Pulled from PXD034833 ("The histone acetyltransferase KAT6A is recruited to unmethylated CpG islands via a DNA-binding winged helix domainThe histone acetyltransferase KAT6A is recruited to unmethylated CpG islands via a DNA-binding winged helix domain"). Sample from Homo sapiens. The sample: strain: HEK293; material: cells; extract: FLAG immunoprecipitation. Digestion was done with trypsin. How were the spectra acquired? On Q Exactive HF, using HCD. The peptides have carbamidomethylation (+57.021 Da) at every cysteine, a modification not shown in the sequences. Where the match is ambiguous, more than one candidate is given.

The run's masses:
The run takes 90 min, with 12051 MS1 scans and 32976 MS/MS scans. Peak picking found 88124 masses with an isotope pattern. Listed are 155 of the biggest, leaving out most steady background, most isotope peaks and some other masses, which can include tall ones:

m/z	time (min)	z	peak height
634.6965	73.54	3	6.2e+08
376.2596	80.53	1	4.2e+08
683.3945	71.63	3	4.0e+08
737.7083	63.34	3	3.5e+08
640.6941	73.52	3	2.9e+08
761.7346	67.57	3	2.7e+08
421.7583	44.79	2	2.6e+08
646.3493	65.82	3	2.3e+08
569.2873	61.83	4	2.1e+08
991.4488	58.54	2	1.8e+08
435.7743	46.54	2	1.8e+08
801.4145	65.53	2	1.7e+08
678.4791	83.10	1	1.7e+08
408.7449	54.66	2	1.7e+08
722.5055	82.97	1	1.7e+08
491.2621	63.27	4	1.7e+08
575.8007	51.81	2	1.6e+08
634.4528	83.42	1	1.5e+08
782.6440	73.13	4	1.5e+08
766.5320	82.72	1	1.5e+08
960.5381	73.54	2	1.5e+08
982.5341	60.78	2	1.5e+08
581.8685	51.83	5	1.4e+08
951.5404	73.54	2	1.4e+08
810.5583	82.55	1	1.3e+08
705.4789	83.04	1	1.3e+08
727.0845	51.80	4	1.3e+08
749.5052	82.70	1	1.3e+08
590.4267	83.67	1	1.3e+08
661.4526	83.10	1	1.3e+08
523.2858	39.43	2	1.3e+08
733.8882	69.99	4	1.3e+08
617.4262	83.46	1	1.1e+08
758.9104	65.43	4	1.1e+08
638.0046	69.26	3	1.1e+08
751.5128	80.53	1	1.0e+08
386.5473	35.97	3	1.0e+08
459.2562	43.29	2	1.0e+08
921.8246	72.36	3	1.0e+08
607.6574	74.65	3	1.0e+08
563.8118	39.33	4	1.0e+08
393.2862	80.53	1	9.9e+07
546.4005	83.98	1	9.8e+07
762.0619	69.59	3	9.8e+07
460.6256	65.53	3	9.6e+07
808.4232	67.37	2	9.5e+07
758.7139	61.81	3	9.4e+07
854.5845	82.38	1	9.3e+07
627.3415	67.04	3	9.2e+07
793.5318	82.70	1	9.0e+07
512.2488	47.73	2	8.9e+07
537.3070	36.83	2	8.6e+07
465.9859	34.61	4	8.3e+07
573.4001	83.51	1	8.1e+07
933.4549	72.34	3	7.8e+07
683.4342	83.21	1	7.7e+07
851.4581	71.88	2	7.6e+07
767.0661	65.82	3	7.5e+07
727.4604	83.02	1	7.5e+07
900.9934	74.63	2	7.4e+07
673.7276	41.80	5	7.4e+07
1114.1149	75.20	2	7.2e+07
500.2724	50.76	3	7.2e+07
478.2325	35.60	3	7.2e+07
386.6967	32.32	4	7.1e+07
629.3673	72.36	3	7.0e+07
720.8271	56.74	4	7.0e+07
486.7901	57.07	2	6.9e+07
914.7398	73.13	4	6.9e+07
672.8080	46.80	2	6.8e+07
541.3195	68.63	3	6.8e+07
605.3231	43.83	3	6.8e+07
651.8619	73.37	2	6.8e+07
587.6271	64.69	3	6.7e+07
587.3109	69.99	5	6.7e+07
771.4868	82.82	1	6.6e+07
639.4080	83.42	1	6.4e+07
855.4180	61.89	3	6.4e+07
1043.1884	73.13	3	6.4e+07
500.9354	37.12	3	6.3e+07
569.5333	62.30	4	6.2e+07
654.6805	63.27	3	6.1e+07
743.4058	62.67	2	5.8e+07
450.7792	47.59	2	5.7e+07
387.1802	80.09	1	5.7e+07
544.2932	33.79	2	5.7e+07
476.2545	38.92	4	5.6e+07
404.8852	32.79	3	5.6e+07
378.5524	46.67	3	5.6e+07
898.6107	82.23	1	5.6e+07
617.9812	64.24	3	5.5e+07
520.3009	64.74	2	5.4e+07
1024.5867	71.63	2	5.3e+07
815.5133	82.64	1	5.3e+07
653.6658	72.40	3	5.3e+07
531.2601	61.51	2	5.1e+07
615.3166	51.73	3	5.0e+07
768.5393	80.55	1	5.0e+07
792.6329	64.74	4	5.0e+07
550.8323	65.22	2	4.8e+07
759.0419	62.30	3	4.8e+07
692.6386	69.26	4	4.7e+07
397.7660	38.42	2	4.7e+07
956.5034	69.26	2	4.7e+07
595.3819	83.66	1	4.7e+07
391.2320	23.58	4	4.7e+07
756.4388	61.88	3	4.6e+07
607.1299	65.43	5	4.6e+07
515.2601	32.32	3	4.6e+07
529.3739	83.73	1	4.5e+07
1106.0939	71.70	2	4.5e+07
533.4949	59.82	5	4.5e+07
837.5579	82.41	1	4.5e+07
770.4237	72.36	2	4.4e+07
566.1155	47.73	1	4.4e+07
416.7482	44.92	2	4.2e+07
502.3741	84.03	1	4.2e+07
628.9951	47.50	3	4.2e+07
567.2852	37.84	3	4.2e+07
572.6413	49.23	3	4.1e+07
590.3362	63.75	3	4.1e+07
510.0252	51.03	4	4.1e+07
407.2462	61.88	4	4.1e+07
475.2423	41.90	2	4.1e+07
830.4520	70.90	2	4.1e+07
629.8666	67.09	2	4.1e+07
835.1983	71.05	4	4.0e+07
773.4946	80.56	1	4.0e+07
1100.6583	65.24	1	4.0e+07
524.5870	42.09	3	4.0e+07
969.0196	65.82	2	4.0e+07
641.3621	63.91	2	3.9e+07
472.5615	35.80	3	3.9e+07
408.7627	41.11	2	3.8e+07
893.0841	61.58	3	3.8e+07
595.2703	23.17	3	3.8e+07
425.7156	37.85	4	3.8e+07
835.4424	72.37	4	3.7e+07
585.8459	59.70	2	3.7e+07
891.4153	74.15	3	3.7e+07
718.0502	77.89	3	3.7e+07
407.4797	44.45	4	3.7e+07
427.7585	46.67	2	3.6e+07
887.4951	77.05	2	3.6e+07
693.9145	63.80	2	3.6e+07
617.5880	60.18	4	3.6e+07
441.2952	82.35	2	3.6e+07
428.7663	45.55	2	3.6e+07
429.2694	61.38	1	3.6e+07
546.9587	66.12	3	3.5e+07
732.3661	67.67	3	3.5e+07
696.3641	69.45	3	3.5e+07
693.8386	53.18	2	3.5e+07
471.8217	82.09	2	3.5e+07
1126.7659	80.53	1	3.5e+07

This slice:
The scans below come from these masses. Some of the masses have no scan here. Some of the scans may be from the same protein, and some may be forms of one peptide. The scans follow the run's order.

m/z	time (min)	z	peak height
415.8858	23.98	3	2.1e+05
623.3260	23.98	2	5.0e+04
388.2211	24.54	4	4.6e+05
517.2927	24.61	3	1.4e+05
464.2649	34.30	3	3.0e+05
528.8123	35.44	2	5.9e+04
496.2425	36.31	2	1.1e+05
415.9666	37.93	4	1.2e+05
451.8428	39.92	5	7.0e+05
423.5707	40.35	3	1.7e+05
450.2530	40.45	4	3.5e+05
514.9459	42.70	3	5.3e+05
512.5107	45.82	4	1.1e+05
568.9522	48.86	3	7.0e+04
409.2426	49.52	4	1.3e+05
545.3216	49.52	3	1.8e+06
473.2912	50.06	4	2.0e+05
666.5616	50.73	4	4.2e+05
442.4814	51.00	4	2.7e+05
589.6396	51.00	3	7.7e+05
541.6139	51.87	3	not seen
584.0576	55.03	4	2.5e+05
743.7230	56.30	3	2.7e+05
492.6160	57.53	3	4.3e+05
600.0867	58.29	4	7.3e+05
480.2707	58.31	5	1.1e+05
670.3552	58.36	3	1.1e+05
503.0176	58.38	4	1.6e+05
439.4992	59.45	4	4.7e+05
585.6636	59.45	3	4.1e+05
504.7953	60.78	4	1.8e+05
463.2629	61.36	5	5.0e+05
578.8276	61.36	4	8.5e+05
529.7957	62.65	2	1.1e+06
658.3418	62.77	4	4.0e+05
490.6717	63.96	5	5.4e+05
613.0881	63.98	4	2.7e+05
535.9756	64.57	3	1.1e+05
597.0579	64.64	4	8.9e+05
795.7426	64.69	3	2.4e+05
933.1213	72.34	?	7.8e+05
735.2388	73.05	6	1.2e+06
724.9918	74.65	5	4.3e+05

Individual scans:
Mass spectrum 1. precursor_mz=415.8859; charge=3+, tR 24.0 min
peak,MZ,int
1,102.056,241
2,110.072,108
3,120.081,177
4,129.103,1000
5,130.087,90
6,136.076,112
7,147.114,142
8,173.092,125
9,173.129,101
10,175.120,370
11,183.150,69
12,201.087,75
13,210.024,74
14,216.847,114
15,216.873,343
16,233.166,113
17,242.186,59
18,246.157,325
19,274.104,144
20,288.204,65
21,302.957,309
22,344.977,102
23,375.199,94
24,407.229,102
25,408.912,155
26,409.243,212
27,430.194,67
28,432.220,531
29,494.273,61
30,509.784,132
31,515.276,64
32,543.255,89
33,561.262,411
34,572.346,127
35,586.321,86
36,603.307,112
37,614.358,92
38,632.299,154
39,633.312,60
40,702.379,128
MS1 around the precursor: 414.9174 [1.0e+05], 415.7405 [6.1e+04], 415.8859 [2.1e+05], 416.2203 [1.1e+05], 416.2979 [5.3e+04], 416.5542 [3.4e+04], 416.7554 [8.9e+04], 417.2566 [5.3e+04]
Shortlist:
1. IKSGEVAEGEAR: 0.99
Source protein: E3 SUMO-protein ligase CBX4 (CBX4, O00257)
Ion assignments:
mz,ion
175.120,y1
246.157,y2
375.199,y3
432.220,y4
561.262,y5
632.299,y6
242.186,b2
515.276,b5
614.358,b6
543.255,y5-H2O
274.104,internal-SGE
102.056,imm E

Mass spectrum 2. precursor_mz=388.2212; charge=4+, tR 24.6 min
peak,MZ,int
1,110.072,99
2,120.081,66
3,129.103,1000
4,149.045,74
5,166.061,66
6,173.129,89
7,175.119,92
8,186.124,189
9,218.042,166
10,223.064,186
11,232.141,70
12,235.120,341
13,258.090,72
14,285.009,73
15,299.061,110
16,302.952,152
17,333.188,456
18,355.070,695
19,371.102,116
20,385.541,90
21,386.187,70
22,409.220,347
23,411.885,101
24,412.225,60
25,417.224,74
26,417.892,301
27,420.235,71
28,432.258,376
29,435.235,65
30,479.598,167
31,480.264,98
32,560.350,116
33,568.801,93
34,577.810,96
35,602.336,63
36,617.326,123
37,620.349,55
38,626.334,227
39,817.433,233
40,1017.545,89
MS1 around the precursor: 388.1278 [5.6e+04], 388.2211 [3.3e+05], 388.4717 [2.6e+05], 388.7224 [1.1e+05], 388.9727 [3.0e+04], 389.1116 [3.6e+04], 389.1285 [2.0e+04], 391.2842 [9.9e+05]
Shortlist:
1. IGKPHTVPCKVTGR: 0.99
Source protein: Small ribosomal subunit protein uS5 (RPS2, P15880)
Ion assignments:
mz,ion
175.119,y1
232.141,y2
333.188,y3
432.258,y4
560.350,y5
817.433,y7
409.220,y7++
1017.545,y9
577.810,y10++
385.541,y10+++
626.334,y11++
417.892,y11+++
479.598,y13+++
568.801,y10-H2O++
617.326,y11-H2O++
186.124,internal-GK
235.120,internal-PH
258.090,internal-PC
386.187,internal-PCK
420.235,internal-GKPH
435.235,internal-PHTV
110.072,imm H

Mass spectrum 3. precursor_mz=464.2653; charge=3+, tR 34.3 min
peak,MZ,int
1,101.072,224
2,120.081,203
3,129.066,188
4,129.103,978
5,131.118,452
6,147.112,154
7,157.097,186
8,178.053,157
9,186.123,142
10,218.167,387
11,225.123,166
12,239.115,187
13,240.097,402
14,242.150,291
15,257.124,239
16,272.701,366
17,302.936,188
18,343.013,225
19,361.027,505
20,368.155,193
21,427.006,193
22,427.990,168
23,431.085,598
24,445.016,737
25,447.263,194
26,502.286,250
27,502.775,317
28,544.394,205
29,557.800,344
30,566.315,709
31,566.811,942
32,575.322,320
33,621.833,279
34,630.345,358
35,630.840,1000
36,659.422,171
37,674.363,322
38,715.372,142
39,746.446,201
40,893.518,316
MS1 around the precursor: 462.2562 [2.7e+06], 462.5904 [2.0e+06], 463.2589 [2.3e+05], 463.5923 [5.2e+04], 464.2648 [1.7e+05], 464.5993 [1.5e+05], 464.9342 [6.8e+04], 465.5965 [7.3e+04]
Shortlist:
1. IQQQFSDLKRK: 0.99
Source protein: Pre-mRNA-processing factor 6 (PRPF6, O94906)
Ion assignments:
mz,ion
147.112,y1
544.394,y4
272.701,y4++
659.422,y5
746.446,y6
893.518,y7
447.263,y7++
575.322,y9++
242.150,b2
129.103,y1-H2O
502.286,y8-H2O++
502.775,y8-NH3++
566.315,y9-H2O++
566.811,y9-NH3++
630.345,y10-H2O++
630.840,y10-NH3++
225.123,b2-NH3
257.124,internal-QQ
101.072,imm Q
120.081,imm F

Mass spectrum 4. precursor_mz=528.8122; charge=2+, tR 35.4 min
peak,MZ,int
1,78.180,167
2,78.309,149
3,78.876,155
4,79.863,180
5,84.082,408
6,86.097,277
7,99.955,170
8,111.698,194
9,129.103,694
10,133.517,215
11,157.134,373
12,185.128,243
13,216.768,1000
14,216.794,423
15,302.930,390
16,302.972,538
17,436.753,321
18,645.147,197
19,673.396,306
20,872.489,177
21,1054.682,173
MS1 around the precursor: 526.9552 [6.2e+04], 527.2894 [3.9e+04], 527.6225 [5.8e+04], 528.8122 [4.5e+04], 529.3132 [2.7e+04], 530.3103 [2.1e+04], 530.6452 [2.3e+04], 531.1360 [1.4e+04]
Shortlist:
1. ALAQALKEGR: 0.60
2. other: 0.40
Source protein: C-terminal-binding protein 1 (CTBP1, Q13363) (or a close relative), if the peptide is right
Ion assignments:
mz,ion
673.396,y6
872.489,y8
436.753,y8++
185.128,b2
157.134,a2
84.082,imm K-NH3
86.097,imm L/I

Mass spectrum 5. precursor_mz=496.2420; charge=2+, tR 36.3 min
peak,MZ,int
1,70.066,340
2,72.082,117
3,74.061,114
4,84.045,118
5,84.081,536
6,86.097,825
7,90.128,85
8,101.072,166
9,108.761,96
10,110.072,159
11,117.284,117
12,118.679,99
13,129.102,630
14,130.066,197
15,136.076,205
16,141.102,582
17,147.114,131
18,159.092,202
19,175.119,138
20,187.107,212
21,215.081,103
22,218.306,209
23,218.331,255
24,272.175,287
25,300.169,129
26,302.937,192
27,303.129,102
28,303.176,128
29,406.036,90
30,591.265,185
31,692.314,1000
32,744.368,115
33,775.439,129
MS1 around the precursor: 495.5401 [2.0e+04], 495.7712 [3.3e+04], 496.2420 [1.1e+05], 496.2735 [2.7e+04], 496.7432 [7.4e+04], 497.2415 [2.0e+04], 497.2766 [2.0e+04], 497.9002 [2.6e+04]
Shortlist:
1. LWTQCQR: 0.95
Source protein: DNA polymerase delta catalytic subunit (POLD1, P28340)
Ion assignments:
mz,ion
175.119,y1
303.176,y2
591.265,y4
692.314,y5
300.169,b2
272.175,a2
74.061,imm T
84.045,imm Q-NH3
86.097,imm L/I
101.072,imm Q
159.092,imm W

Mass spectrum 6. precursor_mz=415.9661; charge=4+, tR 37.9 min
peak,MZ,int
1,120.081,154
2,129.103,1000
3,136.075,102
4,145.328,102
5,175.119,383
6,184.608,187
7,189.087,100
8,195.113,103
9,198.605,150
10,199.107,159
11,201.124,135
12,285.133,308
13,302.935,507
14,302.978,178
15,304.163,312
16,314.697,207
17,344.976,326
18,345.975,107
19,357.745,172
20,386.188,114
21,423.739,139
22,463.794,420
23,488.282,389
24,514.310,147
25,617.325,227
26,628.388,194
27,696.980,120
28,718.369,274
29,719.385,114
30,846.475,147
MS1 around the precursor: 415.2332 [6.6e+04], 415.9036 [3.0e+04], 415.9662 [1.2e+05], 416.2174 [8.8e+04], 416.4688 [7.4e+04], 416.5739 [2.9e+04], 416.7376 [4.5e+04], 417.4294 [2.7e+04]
Shortlist:
1. KFHGDMVKTEALER: 0.90
Source protein: Isoform 6 of Zinc finger protein 64 (ZFP64, Q9NTW7-4) (or a close relative)
Ion assignments:
mz,ion
175.119,y1
304.163,y2
488.282,y4
617.325,y5
718.369,y6
846.475,y7
423.739,y7++
198.605,b3-NH3++
120.081,imm F

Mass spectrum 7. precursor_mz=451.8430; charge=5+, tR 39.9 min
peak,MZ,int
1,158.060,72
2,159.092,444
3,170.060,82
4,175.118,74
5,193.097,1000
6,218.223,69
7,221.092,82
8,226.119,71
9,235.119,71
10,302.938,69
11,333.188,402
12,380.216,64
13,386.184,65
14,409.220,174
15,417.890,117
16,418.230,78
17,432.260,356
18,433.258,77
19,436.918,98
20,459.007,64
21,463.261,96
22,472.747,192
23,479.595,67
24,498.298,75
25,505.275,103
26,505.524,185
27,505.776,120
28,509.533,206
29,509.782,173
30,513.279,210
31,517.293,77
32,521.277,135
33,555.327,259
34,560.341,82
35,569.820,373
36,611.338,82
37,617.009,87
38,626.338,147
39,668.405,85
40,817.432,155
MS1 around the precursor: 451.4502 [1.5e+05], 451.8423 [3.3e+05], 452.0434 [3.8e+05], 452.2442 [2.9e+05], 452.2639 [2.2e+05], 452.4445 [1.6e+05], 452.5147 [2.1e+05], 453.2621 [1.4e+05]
Compared with scan 2, this peptide measures about 705.32 Da heavier. Recurring here: scan 2's y3, y4, y5, y7, y7++, y11++, y11+++ and y13+++.
Shortlist:
1. GYWGNKIGKPHTVPCKVTGR: 0.99
Source protein: Small ribosomal subunit protein uS5 (RPS2, P15880)
Ion assignments:
mz,ion
175.118,y1
333.188,y3
432.260,y4
560.341,y5
817.432,y7
409.220,y7++
626.338,y11++
417.890,y11+++
479.595,y13+++
517.293,y14+++
617.009,y17+++
221.092,b2
193.097,a2
235.119,internal-PH
386.184,internal-PCK
159.092,imm W

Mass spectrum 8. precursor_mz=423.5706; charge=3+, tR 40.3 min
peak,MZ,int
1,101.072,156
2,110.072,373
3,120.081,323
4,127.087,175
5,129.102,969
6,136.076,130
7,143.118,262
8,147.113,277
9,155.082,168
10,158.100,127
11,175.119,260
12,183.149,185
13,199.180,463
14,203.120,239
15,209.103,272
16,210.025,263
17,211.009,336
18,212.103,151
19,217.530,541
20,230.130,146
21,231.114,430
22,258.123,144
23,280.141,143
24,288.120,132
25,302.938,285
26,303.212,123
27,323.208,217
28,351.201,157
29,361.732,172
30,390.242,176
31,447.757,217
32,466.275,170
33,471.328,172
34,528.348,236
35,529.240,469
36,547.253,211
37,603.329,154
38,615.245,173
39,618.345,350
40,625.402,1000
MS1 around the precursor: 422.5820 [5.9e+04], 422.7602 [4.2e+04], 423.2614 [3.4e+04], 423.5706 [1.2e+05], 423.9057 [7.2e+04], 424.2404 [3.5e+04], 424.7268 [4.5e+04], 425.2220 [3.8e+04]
Shortlist:
1. QFVDGPPGPVKK: 0.99
Source protein: Rac GTPase-activating protein 1 (RACGAP1, Q9H0H5)
Ion assignments:
mz,ion
147.113,y1
471.328,y4
528.348,y5
625.402,y6
361.732,y7++
390.242,y8++
447.757,y9++
547.253,b5
129.102,y1-H2O
258.123,b2-H2O
529.240,b5-H2O
101.072,a1
351.201,internal-PGPV
120.081,imm F

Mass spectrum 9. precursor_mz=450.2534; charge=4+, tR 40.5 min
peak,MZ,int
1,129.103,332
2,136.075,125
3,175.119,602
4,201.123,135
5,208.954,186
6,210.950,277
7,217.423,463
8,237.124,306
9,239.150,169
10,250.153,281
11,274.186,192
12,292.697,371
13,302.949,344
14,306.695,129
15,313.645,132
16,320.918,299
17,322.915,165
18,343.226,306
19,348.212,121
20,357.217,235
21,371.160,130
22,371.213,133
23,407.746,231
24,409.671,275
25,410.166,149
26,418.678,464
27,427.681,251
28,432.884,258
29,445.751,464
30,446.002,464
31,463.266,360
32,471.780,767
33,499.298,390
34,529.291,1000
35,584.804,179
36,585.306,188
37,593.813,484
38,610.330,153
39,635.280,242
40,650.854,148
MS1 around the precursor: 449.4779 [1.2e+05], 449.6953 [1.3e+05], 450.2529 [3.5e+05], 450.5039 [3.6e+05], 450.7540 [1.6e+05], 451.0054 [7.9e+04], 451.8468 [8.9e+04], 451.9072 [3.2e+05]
Shortlist:
1. VRKDLEDQEQLLRR: 0.99
Source protein: DNA polymerase delta catalytic subunit (POLD1, P28340)
Ion assignments:
mz,ion
175.119,y1
343.226,y5++
407.746,y6++
471.780,y7++
529.291,y8++
593.813,y9++
499.298,b4
250.153,b4++
306.695,b5++
371.213,b6++
463.266,y7-NH3++
584.804,y9-H2O++
239.150,b2-NH3
445.751,parent-H2O++++
446.002,parent-NH3++++
585.306,y9-H2O++ iso1

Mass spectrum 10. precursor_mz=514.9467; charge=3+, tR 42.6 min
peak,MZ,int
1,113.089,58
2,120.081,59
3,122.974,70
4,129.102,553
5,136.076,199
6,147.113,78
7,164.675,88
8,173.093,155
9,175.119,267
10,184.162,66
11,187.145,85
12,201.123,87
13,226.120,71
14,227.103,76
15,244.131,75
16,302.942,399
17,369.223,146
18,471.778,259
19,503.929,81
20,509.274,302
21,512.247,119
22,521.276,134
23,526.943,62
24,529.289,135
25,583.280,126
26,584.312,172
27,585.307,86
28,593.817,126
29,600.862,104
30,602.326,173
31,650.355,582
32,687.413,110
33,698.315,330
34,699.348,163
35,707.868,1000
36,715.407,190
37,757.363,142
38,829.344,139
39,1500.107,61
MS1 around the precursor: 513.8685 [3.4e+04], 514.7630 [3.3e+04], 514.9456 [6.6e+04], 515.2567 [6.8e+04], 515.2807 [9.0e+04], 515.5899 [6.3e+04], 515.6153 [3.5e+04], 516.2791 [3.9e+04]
Compared with scan 9, this peptide measures about 255.17 Da lighter. The peaks in common include scan 9's y1, y7++, y8++ and y9++. Shifted by that mass: that scan's b4 to 244.131 (b2 here).
Shortlist:
1. KDLEDQEQLLRR: 0.99
Source protein: DNA polymerase delta catalytic subunit (POLD1, P28340)
Ion assignments:
mz,ion
175.119,y1
471.778,y7++
529.289,y8++
593.817,y9++
650.355,y10++
707.868,y11++
244.131,b2
699.348,y11-NH3++
226.120,b2-H2O
227.103,b2-NH3
583.280,b5-H2O
509.274,parent-NH3+++

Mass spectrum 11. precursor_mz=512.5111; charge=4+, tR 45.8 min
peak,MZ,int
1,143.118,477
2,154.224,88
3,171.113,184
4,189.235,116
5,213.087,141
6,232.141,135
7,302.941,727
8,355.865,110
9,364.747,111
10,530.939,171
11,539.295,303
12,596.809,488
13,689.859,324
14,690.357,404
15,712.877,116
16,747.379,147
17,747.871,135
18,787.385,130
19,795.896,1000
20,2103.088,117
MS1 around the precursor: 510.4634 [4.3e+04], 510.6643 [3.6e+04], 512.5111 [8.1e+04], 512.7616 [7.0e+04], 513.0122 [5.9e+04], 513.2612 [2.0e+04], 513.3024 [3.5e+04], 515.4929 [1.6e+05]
Shortlist:
1. AVASQPDSVDAAERAEKFR: 0.90
Source protein: 4'-phosphopantetheine phosphatase (PANK4, Q9NVE7)
Ion assignments:
mz,ion
539.295,y9++
596.809,y10++
689.859,y12++
747.379,y13++
795.896,y14++
530.939,y14+++
171.113,b2
787.385,y14-NH3++
143.118,a2
213.087,internal-PD
690.357,y12++ iso1

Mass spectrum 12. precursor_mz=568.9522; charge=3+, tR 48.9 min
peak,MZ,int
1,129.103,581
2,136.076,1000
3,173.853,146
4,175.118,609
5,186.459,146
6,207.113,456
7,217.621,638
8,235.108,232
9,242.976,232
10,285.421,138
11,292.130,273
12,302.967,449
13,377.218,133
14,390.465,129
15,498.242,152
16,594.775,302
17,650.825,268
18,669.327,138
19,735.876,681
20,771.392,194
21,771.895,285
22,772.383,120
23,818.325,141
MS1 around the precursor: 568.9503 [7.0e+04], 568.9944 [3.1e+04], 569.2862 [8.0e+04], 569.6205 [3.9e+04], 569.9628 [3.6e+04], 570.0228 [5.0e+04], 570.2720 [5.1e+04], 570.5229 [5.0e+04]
Shortlist:
1. YAGLLFSSRPDAHDR: 0.90
Source protein: DNA polymerase delta catalytic subunit (POLD1, P28340)
Ion assignments:
mz,ion
175.118,y1
498.242,y4
650.825,y11++
735.876,y13++
771.392,y14++
235.108,b2
292.130,b3
207.113,a2
136.076,imm Y
771.895,y14++ iso1

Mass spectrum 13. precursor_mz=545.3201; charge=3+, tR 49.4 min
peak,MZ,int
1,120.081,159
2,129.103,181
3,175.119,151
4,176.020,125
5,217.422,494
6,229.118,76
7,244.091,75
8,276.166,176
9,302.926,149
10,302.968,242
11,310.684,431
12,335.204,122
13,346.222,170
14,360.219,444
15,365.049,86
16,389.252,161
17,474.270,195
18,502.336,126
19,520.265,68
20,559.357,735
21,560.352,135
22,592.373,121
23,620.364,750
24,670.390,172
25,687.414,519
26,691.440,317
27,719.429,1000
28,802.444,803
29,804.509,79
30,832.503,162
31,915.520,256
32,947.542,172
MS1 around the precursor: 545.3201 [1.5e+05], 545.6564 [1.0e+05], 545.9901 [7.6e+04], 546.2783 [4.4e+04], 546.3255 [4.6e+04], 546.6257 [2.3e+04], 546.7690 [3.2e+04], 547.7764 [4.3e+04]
Shortlist:
1. HRVVGAVIDQGLITR: 0.99
Source protein: Uncharacterized protein C11orf98 (C11orf98, E9PRG8)
Ion assignments:
mz,ion
175.119,y1
276.166,y2
389.252,y3
502.336,y4
559.357,y5
687.414,y6
802.444,y7
915.520,y8
620.364,b6
310.684,b6++
719.429,b7
360.219,b7++
832.503,b8
947.542,b9
474.270,b9++
670.390,y6-NH3
335.204,y6-H2O++
691.440,a7
229.118,internal-ID
244.091,internal-DQ

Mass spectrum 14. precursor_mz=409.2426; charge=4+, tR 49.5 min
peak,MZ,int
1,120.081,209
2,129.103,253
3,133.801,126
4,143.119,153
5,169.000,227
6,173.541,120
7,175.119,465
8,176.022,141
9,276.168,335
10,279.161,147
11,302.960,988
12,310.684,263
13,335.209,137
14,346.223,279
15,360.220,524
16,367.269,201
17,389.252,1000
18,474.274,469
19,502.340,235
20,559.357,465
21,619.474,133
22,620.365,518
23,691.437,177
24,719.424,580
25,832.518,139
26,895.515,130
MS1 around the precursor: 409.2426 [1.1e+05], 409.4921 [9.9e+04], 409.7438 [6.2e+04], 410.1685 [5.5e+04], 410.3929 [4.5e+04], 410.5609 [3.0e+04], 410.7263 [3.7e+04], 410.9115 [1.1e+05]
Same neutral mass as scan 13, at another charge and at about the same time. The peaks in common include scan 13's b7++, b8, b9++, y1, y2, y3, y4 and y5.
Shortlist:
1. HRVVGAVIDQGLITR: 0.99
Source protein: Uncharacterized protein C11orf98 (C11orf98, E9PRG8)
Ion assignments:
mz,ion
175.119,y1
276.168,y2
389.252,y3
502.340,y4
559.357,y5
620.365,b6
310.684,b6++
719.424,b7
360.220,b7++
832.518,b8
474.274,b9++
335.209,y6-H2O++
691.437,a7

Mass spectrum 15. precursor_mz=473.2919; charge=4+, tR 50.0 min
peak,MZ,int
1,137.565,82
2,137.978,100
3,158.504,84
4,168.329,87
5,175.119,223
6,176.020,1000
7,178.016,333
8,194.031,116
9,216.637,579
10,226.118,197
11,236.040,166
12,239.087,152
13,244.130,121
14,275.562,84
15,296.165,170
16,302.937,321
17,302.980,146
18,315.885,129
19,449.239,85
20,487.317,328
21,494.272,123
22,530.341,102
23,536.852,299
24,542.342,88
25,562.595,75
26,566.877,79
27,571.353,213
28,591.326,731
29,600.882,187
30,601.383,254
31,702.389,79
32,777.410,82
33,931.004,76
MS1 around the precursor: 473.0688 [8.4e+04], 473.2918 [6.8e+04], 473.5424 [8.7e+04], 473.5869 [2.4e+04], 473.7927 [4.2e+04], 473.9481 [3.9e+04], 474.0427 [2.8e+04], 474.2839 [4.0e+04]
Shortlist:
1. RGPKPKPLVVQVPTFAR: 0.90
Source protein: E3 SUMO-protein ligase CBX4 (CBX4, O00257)
Ion assignments:
mz,ion
175.119,y1
494.272,y4
591.326,y5
296.165,y5++
487.317,b9++
536.852,b10++
600.882,b11++
601.383,b11++ iso1

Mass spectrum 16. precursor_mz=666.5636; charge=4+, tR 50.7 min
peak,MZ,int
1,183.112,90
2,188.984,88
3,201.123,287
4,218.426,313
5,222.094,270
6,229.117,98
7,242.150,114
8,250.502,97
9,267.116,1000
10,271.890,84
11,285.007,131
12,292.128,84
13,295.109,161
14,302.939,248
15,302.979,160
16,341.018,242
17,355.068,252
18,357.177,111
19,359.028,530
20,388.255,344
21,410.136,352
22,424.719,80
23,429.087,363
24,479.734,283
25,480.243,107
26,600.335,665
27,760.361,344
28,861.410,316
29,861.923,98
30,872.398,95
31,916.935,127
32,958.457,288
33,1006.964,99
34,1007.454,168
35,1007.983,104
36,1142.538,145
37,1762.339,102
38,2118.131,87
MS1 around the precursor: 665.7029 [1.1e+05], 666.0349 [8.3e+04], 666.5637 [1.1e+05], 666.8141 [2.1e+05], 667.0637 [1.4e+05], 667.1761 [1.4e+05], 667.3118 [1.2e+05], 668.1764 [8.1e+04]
Shortlist:
1. MYDLQYQGGHKEAPSPTCPDLGAK: 0.90
Source protein: E3 SUMO-protein ligase CBX4 (CBX4, O00257)
Ion assignments:
mz,ion
388.255,y4
600.335,y6
760.361,y7
861.410,y8
958.457,y9
479.734,y9++
1142.538,y11
1006.964,y19++
295.109,b2
410.136,b3
201.123,y2-NH3
916.935,y18-NH3++
267.116,a2
229.117,internal-DL
242.150,internal-LQ
292.128,internal-QY
357.177,internal-DLQ

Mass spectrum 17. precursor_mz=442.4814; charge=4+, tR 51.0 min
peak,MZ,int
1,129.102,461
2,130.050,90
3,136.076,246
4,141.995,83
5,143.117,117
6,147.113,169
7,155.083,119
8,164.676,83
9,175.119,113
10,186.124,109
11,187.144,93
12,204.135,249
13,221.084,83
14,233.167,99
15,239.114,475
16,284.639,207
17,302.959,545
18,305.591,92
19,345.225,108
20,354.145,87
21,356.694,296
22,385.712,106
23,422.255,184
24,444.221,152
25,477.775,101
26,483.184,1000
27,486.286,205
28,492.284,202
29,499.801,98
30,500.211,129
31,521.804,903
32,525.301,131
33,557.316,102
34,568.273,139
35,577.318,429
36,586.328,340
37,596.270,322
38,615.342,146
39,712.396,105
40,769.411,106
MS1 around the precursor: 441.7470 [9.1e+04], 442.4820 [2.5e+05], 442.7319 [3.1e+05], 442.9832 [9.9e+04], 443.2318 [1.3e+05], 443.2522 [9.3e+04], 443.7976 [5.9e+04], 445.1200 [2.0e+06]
Shortlist:
1. THEDIEAQIREIQGK: 0.99
Source protein: Splicing factor 3B subunit 1 (SF3B1, O75533)
Ion assignments:
mz,ion
147.113,y1
204.135,y2
422.255,y7++
486.286,y8++
521.804,y9++
586.328,y10++
239.114,b2
483.184,b4
596.270,b5
129.102,y1-H2O
186.124,y2-H2O
477.775,y8-NH3++
577.318,y10-H2O++
568.273,a5

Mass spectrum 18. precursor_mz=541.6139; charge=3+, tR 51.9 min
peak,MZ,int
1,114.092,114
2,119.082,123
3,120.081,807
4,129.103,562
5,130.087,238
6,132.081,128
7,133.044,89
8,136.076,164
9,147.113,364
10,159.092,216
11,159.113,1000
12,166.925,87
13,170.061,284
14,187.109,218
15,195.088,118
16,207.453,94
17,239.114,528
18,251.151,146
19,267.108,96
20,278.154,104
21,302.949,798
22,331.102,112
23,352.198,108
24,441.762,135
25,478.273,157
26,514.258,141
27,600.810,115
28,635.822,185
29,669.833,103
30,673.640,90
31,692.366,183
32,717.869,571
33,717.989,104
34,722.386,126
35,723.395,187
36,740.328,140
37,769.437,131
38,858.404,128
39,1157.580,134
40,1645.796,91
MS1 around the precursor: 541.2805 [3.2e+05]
Shortlist:
1. THLASDDLYKLSMK at M+1: 0.99
Source protein: Ribosome production factor 2 homolog (RPF2, Q9H7B2)
Ion assignments:
mz,ion
147.113,y1
278.154,y2
478.273,y4
769.437,y6
441.762,y7++
635.822,y11++
692.366,y12++
239.114,b2
352.198,b3
740.328,b7
129.103,y1-H2O
130.087,y1-NH3
136.076,imm Y

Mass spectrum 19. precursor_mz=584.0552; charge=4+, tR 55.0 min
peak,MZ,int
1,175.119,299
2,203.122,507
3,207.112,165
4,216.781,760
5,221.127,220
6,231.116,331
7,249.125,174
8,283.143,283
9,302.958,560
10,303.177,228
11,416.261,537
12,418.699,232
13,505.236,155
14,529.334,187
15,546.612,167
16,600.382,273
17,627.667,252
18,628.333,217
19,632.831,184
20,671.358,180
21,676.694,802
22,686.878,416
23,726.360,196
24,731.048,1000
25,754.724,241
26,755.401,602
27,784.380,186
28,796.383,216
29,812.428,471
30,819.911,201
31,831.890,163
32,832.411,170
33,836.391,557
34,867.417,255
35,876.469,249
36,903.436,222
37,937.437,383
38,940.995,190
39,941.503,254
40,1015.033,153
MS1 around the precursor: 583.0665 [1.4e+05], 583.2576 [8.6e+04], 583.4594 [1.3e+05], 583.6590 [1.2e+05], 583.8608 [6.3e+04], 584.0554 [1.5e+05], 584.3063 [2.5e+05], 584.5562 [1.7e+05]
Shortlist:
1. AAYFEKNHGTRESLEALLQR: 0.99
Source protein: Pre-mRNA-processing factor 6 (PRPF6, O94906)
Ion assignments:
mz,ion
175.119,y1
303.177,y2
416.261,y3
600.382,y5
686.878,y12++
755.401,y13++
812.428,y14++
876.469,y15++
940.995,y16++
627.667,y16+++
676.694,y17+++
731.048,y18+++
754.724,y19+++
867.417,b15++
941.503,y16++ iso1

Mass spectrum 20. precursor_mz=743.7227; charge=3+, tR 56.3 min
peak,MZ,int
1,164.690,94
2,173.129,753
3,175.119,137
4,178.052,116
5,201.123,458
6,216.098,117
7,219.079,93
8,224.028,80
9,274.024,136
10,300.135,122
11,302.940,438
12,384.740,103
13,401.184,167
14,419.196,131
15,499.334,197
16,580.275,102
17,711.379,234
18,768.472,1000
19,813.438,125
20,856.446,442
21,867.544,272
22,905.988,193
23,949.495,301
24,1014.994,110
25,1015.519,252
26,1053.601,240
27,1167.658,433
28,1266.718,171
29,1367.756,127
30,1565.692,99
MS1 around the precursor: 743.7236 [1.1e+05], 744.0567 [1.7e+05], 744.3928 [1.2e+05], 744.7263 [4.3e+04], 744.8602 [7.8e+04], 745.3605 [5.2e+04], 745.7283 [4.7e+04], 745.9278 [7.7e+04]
Shortlist:
1. SLMSVSGAETVNGEVPATPVKR: 0.99
Source protein: RELT-like protein 1 (RELL1, Q8IUW5)
Ion assignments:
mz,ion
175.119,y1
499.334,y4
768.472,y7
384.740,y7++
867.544,y8
1053.601,y10
1167.658,y11
1266.718,y12
1367.756,y13
856.446,y17++
905.988,y18++
949.495,y19++
201.123,b2
419.196,b4
401.184,b4-H2O
173.129,a2
216.098,internal-SGA
219.079,internal-MS

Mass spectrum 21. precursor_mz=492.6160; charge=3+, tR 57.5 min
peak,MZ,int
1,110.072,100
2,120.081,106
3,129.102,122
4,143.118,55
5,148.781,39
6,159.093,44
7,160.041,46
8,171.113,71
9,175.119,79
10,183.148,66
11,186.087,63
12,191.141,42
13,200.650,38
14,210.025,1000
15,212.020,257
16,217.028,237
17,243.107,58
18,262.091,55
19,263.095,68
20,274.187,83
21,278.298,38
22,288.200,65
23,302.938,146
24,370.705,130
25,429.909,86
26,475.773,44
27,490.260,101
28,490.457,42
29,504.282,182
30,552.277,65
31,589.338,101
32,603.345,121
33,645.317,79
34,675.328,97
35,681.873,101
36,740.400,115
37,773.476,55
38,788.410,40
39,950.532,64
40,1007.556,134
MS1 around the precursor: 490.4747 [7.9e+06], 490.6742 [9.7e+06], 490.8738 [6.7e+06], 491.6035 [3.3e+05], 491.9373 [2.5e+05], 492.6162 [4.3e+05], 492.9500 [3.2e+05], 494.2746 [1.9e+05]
Shortlist:
1. LGQGLGPIHLSEVR: 0.99
Source protein: Lysyl oxidase homolog 4 (LOXL4, Q96JB6)
Ion assignments:
mz,ion
175.119,y1
274.187,y2
490.260,y4
603.345,y5
740.400,y6
370.705,y6++
950.532,y8
475.773,y8++
1007.556,y9
504.282,y9++
589.338,y11++
681.873,y13++
171.113,b2
143.118,a2
243.107,internal-GQG
110.072,imm H

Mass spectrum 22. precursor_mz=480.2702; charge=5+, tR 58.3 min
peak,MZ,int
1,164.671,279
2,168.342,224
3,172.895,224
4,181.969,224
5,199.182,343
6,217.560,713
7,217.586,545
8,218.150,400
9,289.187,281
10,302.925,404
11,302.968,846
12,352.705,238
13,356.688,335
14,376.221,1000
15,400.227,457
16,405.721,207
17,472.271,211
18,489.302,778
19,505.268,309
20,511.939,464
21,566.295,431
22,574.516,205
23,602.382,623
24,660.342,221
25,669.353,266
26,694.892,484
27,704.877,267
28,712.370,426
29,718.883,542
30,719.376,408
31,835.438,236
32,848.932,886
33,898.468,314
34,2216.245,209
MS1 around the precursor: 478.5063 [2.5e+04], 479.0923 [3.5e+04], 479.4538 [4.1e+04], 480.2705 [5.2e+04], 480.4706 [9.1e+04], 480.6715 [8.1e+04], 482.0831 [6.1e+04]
Shortlist:
1. KRDPGSAPSLGDRVPYVIISAAK: 0.99
Source protein: DNA polymerase delta catalytic subunit (POLD1, P28340)
Ion assignments:
mz,ion
218.150,y2
289.187,y3
376.221,y4
489.302,y5
602.382,y6
694.892,y13++
400.227,b3
712.370,b7
356.688,b7++
505.268,b10++
669.353,b13++
718.883,b14++
511.939,b15+++
848.932,b16++
566.295,b16+++
898.468,b17++
472.271,y5-NH3
660.342,b13-H2O++

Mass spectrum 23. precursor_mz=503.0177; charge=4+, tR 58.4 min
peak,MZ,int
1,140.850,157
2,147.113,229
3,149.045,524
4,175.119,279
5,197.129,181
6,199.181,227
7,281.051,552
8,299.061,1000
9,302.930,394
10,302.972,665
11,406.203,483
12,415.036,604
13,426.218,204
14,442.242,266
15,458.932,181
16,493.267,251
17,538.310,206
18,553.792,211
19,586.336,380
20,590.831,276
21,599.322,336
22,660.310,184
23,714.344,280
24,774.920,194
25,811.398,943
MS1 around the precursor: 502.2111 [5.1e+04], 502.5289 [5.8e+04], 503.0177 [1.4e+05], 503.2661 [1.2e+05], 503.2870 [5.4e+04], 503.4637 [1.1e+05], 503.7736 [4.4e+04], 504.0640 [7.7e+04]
Shortlist:
1. NPRYEKLTPVPDSFFAK: 0.90
Source protein: Pre-mRNA-processing factor 6 (PRPF6, O94906)
Ion assignments:
mz,ion
147.113,y1
599.322,y5
714.344,y6
811.398,y7
406.203,y7++
660.310,b5
442.242,b7-H2O++
590.831,b10-H2O++

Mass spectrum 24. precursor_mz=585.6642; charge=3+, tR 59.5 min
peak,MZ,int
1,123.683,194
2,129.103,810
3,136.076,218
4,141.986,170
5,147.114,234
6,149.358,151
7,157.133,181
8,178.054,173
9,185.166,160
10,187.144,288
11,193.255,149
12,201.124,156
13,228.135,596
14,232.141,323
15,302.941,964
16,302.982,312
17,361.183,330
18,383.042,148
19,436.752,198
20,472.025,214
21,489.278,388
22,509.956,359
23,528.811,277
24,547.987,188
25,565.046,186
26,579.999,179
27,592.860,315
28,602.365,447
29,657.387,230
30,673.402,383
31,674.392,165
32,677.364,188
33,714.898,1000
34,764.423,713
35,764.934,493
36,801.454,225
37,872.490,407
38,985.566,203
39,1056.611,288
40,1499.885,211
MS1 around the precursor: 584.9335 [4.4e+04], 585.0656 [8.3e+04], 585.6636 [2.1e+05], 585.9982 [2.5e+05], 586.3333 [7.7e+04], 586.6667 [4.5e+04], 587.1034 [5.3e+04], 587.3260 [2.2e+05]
Shortlist:
1. GGLVDEKALAQALKEGR: 0.99
Source protein: C-terminal-binding protein 1 (CTBP1, Q13363) (or a close relative)
Ion assignments:
mz,ion
232.141,y2
361.183,y3
489.278,y4
602.365,y5
673.402,y6
801.454,y7
872.490,y8
436.752,y8++
985.566,y9
1056.611,y10
528.811,y10++
592.860,y11++
657.387,y12++
714.898,y13++
764.423,y14++
509.956,y14+++
228.135,b3
579.999,parent-NH3+++

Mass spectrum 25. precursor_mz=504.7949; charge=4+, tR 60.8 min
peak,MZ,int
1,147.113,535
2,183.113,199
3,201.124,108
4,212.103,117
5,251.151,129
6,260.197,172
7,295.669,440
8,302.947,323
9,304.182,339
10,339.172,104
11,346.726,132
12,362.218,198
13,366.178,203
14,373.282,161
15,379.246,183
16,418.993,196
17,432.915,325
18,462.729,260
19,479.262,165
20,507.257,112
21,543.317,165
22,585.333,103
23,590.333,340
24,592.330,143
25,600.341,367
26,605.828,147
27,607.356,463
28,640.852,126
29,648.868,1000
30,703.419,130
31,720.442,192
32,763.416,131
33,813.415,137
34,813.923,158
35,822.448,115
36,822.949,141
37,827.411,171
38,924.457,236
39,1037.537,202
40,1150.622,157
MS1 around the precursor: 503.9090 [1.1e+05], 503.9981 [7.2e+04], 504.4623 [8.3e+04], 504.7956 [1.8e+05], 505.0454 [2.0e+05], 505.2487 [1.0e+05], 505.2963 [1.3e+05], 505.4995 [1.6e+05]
Shortlist:
1. KIHIDLPNEQARLDILK: 0.99
Source protein: 26S proteasome regulatory subunit 10B (PSMC6, P62333)
Ion assignments:
mz,ion
147.113,y1
260.197,y2
373.282,y3
543.317,y9++
600.341,y10++
648.868,y11++
432.915,y11+++
592.330,y15+++
379.246,b3
607.356,b5
304.182,b5++
720.442,b6
822.448,b14++
362.218,b3-NH3
590.333,b5-NH3
295.669,b5-NH3++
703.419,b6-NH3
212.103,internal-PN
251.151,internal-IH
366.178,internal-HID
479.262,internal-IHID
822.949,b14++ iso1

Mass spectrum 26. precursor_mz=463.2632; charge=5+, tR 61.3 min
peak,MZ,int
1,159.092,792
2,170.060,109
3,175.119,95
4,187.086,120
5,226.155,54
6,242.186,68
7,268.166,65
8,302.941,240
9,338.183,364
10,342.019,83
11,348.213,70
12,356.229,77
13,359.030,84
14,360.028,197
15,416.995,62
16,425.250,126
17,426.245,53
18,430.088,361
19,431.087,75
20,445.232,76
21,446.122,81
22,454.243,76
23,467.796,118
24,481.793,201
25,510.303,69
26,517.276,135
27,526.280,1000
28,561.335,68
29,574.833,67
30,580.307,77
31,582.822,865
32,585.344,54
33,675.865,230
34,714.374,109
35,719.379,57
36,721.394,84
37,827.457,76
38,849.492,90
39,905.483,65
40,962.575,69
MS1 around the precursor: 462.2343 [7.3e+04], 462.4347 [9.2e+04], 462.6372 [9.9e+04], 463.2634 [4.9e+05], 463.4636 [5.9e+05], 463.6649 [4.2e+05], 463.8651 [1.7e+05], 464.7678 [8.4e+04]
Shortlist:
1. LKNPKNPGLWLESVRLEYR: 0.99
Source protein: Pre-mRNA-processing factor 6 (PRPF6, O94906)
Ion assignments:
mz,ion
175.119,y1
338.183,y2
580.307,y4
526.280,y8++
582.822,y9++
675.865,y10++
242.186,b2
356.229,b3
348.213,b6++
849.492,b8
425.250,b8++
962.575,b9
481.793,b9++
574.833,b10++
719.379,y5-NH3
905.483,y7-NH3
517.276,y8-H2O++
226.155,internal-PK
268.166,internal-PGL
454.243,internal-NPKN
159.092,imm W

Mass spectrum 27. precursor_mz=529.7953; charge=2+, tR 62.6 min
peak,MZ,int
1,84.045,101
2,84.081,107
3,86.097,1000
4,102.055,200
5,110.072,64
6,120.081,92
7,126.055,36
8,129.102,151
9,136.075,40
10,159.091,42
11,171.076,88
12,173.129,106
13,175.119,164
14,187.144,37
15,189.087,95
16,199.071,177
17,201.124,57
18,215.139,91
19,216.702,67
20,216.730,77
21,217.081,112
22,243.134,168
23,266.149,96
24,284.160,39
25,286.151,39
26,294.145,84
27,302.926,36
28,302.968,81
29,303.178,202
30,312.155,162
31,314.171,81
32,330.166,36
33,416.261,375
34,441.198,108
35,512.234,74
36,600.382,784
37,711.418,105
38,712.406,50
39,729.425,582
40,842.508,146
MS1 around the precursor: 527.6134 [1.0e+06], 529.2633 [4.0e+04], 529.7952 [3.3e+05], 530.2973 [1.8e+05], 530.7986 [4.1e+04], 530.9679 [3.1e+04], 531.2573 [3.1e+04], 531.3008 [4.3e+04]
Against scan 19, the neutral mass is about 1274.62 Da lighter. Shared peaks include scan 19's y1, y2, y3 and y5.
Shortlist:
1. ESLEALLQR: 0.99
Source protein: Pre-mRNA-processing factor 6 (PRPF6, O94906)
Ion assignments:
mz,ion
175.119,y1
303.178,y2
416.261,y3
600.382,y5
729.425,y6
842.508,y7
217.081,b2
330.166,b3
286.151,y2-NH3
711.418,y6-H2O
199.071,b2-H2O
312.155,b3-H2O
441.198,b4-H2O
512.234,b5-H2O
102.055,a1
189.087,a2
173.129,internal-SL-CO
201.124,internal-SL
215.139,internal-LE-CO
243.134,internal-LE
314.171,internal-LEA
84.045,imm E-H2O
86.097,imm L/I

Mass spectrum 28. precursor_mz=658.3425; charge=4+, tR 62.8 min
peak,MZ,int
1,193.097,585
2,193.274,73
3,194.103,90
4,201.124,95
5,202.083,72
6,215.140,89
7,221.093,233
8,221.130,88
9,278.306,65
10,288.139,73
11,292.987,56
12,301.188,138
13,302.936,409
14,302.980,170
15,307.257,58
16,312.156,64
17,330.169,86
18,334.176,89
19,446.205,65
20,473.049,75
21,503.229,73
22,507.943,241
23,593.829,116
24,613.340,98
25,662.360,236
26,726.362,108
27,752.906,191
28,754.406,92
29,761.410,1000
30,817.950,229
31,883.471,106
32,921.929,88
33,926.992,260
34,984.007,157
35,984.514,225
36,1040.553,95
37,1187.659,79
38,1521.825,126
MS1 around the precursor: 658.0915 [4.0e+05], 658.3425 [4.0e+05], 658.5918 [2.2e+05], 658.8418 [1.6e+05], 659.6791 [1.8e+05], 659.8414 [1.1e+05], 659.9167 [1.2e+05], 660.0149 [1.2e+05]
Shortlist:
1. GYLTDLNSMIPTHGGDINDIKKAR at M+1: 0.90
Source protein: Pre-mRNA-processing factor 6 (PRPF6, O94906)
Ion assignments:
mz,ion
593.829,y11++
662.360,y12++
1521.825,y14
761.410,y14++
507.943,y14+++
817.950,y15++
883.471,y16++
926.992,y17++
984.007,y18++
1040.553,y19++
221.093,b2
334.176,b3
752.906,y14-NH3++
193.097,a2
202.083,internal-NS
215.140,internal-LT
446.205,internal-LNSM
194.103,a2 iso1
984.514,y18++ iso1

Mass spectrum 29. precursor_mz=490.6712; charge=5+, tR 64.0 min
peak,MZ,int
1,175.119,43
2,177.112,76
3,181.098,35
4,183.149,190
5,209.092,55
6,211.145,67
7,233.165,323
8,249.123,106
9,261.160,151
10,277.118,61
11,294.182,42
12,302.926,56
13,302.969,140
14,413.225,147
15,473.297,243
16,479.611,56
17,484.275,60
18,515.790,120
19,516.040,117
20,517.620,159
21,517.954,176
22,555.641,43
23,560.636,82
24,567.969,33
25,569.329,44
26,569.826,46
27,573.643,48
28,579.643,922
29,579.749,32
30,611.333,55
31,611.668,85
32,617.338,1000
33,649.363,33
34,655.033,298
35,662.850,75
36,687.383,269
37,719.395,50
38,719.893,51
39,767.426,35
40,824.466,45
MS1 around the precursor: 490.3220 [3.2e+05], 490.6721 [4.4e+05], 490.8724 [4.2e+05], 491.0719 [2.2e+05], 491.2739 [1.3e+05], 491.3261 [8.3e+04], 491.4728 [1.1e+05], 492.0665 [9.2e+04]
Shortlist:
1. IFEPILGEGRAEAVLLRGDHTR: 0.99
Source protein: DNA polymerase delta catalytic subunit (POLD1, P28340)
Ion assignments:
mz,ion
175.119,y1
413.225,y3
484.275,y8++
569.329,y10++
517.620,y14+++
560.636,y15+++
579.643,y16+++
617.338,y17+++
655.033,y18+++
687.383,y19+++
261.160,b2
233.165,a2
183.149,internal-PI-CO
211.145,internal-PI
249.123,internal-FE-CO
277.118,internal-FE
517.954,y14+++ iso1
569.826,y10++ iso1

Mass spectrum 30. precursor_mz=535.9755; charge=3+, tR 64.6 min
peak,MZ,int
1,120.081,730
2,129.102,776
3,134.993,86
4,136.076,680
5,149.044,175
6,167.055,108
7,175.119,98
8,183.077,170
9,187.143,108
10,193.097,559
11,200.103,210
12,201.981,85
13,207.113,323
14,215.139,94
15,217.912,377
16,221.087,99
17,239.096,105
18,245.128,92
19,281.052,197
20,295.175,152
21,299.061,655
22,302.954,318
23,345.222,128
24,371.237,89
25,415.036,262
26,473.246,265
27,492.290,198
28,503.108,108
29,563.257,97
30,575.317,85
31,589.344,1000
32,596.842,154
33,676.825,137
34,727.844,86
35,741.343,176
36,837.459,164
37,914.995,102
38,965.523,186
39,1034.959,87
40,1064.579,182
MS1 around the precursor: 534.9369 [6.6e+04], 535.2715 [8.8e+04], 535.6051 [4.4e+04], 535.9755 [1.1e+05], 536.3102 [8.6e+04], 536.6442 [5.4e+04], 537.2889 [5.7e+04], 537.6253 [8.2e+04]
Shortlist:
1. AQTLKVQTFPFLGR: 0.99
Source protein: DNA polymerase delta catalytic subunit (POLD1, P28340)
Ion assignments:
mz,ion
175.119,y1
345.222,y3
492.290,y4
589.344,y5
295.175,y5++
837.459,y7
965.523,y8
1064.579,y9
596.842,y10++
200.103,b2
183.077,b2-NH3
120.081,imm F

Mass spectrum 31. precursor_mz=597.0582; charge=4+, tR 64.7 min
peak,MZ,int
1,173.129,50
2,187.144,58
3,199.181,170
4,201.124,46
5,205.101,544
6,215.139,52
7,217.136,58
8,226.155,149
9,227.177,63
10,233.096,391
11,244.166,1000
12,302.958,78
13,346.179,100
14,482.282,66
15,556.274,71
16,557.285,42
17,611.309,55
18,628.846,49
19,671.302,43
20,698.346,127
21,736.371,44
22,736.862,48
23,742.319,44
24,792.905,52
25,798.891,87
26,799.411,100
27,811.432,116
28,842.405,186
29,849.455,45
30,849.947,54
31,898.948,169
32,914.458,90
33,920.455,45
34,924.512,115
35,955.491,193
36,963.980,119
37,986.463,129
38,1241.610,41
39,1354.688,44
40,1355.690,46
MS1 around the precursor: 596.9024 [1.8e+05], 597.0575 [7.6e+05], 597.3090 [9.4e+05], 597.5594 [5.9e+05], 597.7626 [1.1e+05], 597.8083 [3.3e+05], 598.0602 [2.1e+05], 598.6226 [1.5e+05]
Shortlist:
1. TMIISPERLDPFADGGKTPDPK: 0.90
Source protein: Splicing factor 3B subunit 1 (SF3B1, O75533)
Ion assignments:
mz,ion
244.166,y2
557.285,y5
914.458,y9
920.455,y17++
963.980,y18++
233.096,b2
346.179,b3
226.155,y2-H2O
842.405,b16-NH3++
205.101,a2
173.129,internal-IS-CO
199.181,internal-II-CO
201.124,internal-IS
227.177,internal-II

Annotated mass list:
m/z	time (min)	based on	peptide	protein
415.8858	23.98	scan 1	IKSGEVAEGEAR	CBX4
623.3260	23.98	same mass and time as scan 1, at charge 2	IKSGEVAEGEAR	CBX4
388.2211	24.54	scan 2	IGKPHTVPCKVTGR	RPS2
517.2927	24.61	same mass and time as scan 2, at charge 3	IGKPHTVPCKVTGR	RPS2
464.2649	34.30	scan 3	IQQQFSDLKRK	PRPF6
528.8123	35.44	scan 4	ALAQALKEGR (uncertain)	CTBP1 (or a close relative), if the peptide is right
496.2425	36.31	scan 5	LWTQCQR	POLD1
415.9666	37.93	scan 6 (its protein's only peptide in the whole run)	KFHGDMVKTEALER	ZFP64 (or a close relative) (rests on one peptide)
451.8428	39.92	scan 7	GYWGNKIGKPHTVPCKVTGR	RPS2
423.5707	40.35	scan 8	QFVDGPPGPVKK	RACGAP1
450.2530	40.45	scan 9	VRKDLEDQEQLLRR	POLD1
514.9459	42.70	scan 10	KDLEDQEQLLRR	POLD1
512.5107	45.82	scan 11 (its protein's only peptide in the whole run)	AVASQPDSVDAAERAEKFR	PANK4 (rests on one peptide)
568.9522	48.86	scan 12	YAGLLFSSRPDAHDR	POLD1
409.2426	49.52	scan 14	HRVVGAVIDQGLITR	C11orf98
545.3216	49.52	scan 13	HRVVGAVIDQGLITR	C11orf98
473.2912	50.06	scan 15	RGPKPKPLVVQVPTFAR	CBX4
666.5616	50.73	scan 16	MYDLQYQGGHKEAPSPTCPDLGAK	CBX4
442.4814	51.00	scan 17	THEDIEAQIREIQGK	SF3B1
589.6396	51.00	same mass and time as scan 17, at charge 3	THEDIEAQIREIQGK	SF3B1
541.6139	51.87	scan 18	THLASDDLYKLSMK at M+1	RPF2
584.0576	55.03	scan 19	AAYFEKNHGTRESLEALLQR	PRPF6
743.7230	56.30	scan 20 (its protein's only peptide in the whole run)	SLMSVSGAETVNGEVPATPVKR	RELL1 (rests on one peptide)
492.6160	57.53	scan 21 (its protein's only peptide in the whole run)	LGQGLGPIHLSEVR	LOXL4 (rests on one peptide)
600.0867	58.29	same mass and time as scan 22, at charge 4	KRDPGSAPSLGDRVPYVIISAAK	POLD1
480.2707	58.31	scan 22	KRDPGSAPSLGDRVPYVIISAAK	POLD1
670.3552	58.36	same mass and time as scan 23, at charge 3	NPRYEKLTPVPDSFFAK	PRPF6
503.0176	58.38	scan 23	NPRYEKLTPVPDSFFAK	PRPF6
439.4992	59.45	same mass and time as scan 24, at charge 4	GGLVDEKALAQALKEGR	CTBP1 (or a close relative)
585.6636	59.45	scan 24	GGLVDEKALAQALKEGR	CTBP1 (or a close relative)
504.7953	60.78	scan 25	KIHIDLPNEQARLDILK	PSMC6
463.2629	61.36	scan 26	LKNPKNPGLWLESVRLEYR	PRPF6
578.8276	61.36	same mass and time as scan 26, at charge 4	LKNPKNPGLWLESVRLEYR	PRPF6
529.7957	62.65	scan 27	ESLEALLQR	PRPF6
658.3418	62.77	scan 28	GYLTDLNSMIPTHGGDINDIKKAR at M+1	PRPF6
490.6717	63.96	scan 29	IFEPILGEGRAEAVLLRGDHTR	POLD1
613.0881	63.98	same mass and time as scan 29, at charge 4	IFEPILGEGRAEAVLLRGDHTR	POLD1
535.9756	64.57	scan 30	AQTLKVQTFPFLGR	POLD1
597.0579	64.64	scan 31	TMIISPERLDPFADGGKTPDPK	SF3B1
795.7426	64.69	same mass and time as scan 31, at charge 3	TMIISPERLDPFADGGKTPDPK	SF3B1
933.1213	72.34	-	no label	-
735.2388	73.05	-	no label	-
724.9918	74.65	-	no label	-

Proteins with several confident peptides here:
- Scans 1, 15 and 16: 3 peptides of E3 SUMO-protein ligase CBX4 (CBX4, O00257). These scans cover residues 72-88, 168-191 and 279-290 of its 560 residues.
- Scans 2 and 7: 2 peptides of Small ribosomal subunit protein uS5 (RPS2, P15880). These scans cover residues 168-187 of its 293 residues.
- Scans 3, 19, 23, 26, 27 and 28: 6 peptides of Pre-mRNA-processing factor 6 (PRPF6, O94906). These scans cover residues 138-148, 173-189, 272-295, 580-599 and 771-789 of its 941 residues.
- Scans 5, 9, 10, 12, 22, 29 and 30: 7 peptides of DNA polymerase delta catalytic subunit (POLD1, P28340). These scans cover residues 410-423, 809-823, 909-931, 969-990, 1054-1060 and 1085-1098 of its 1107 residues.
- Scans 17 and 31: 2 peptides of Splicing factor 3B subunit 1 (SF3B1, O75533). These scans cover residues 7-21 and 125-146 of its 1304 residues.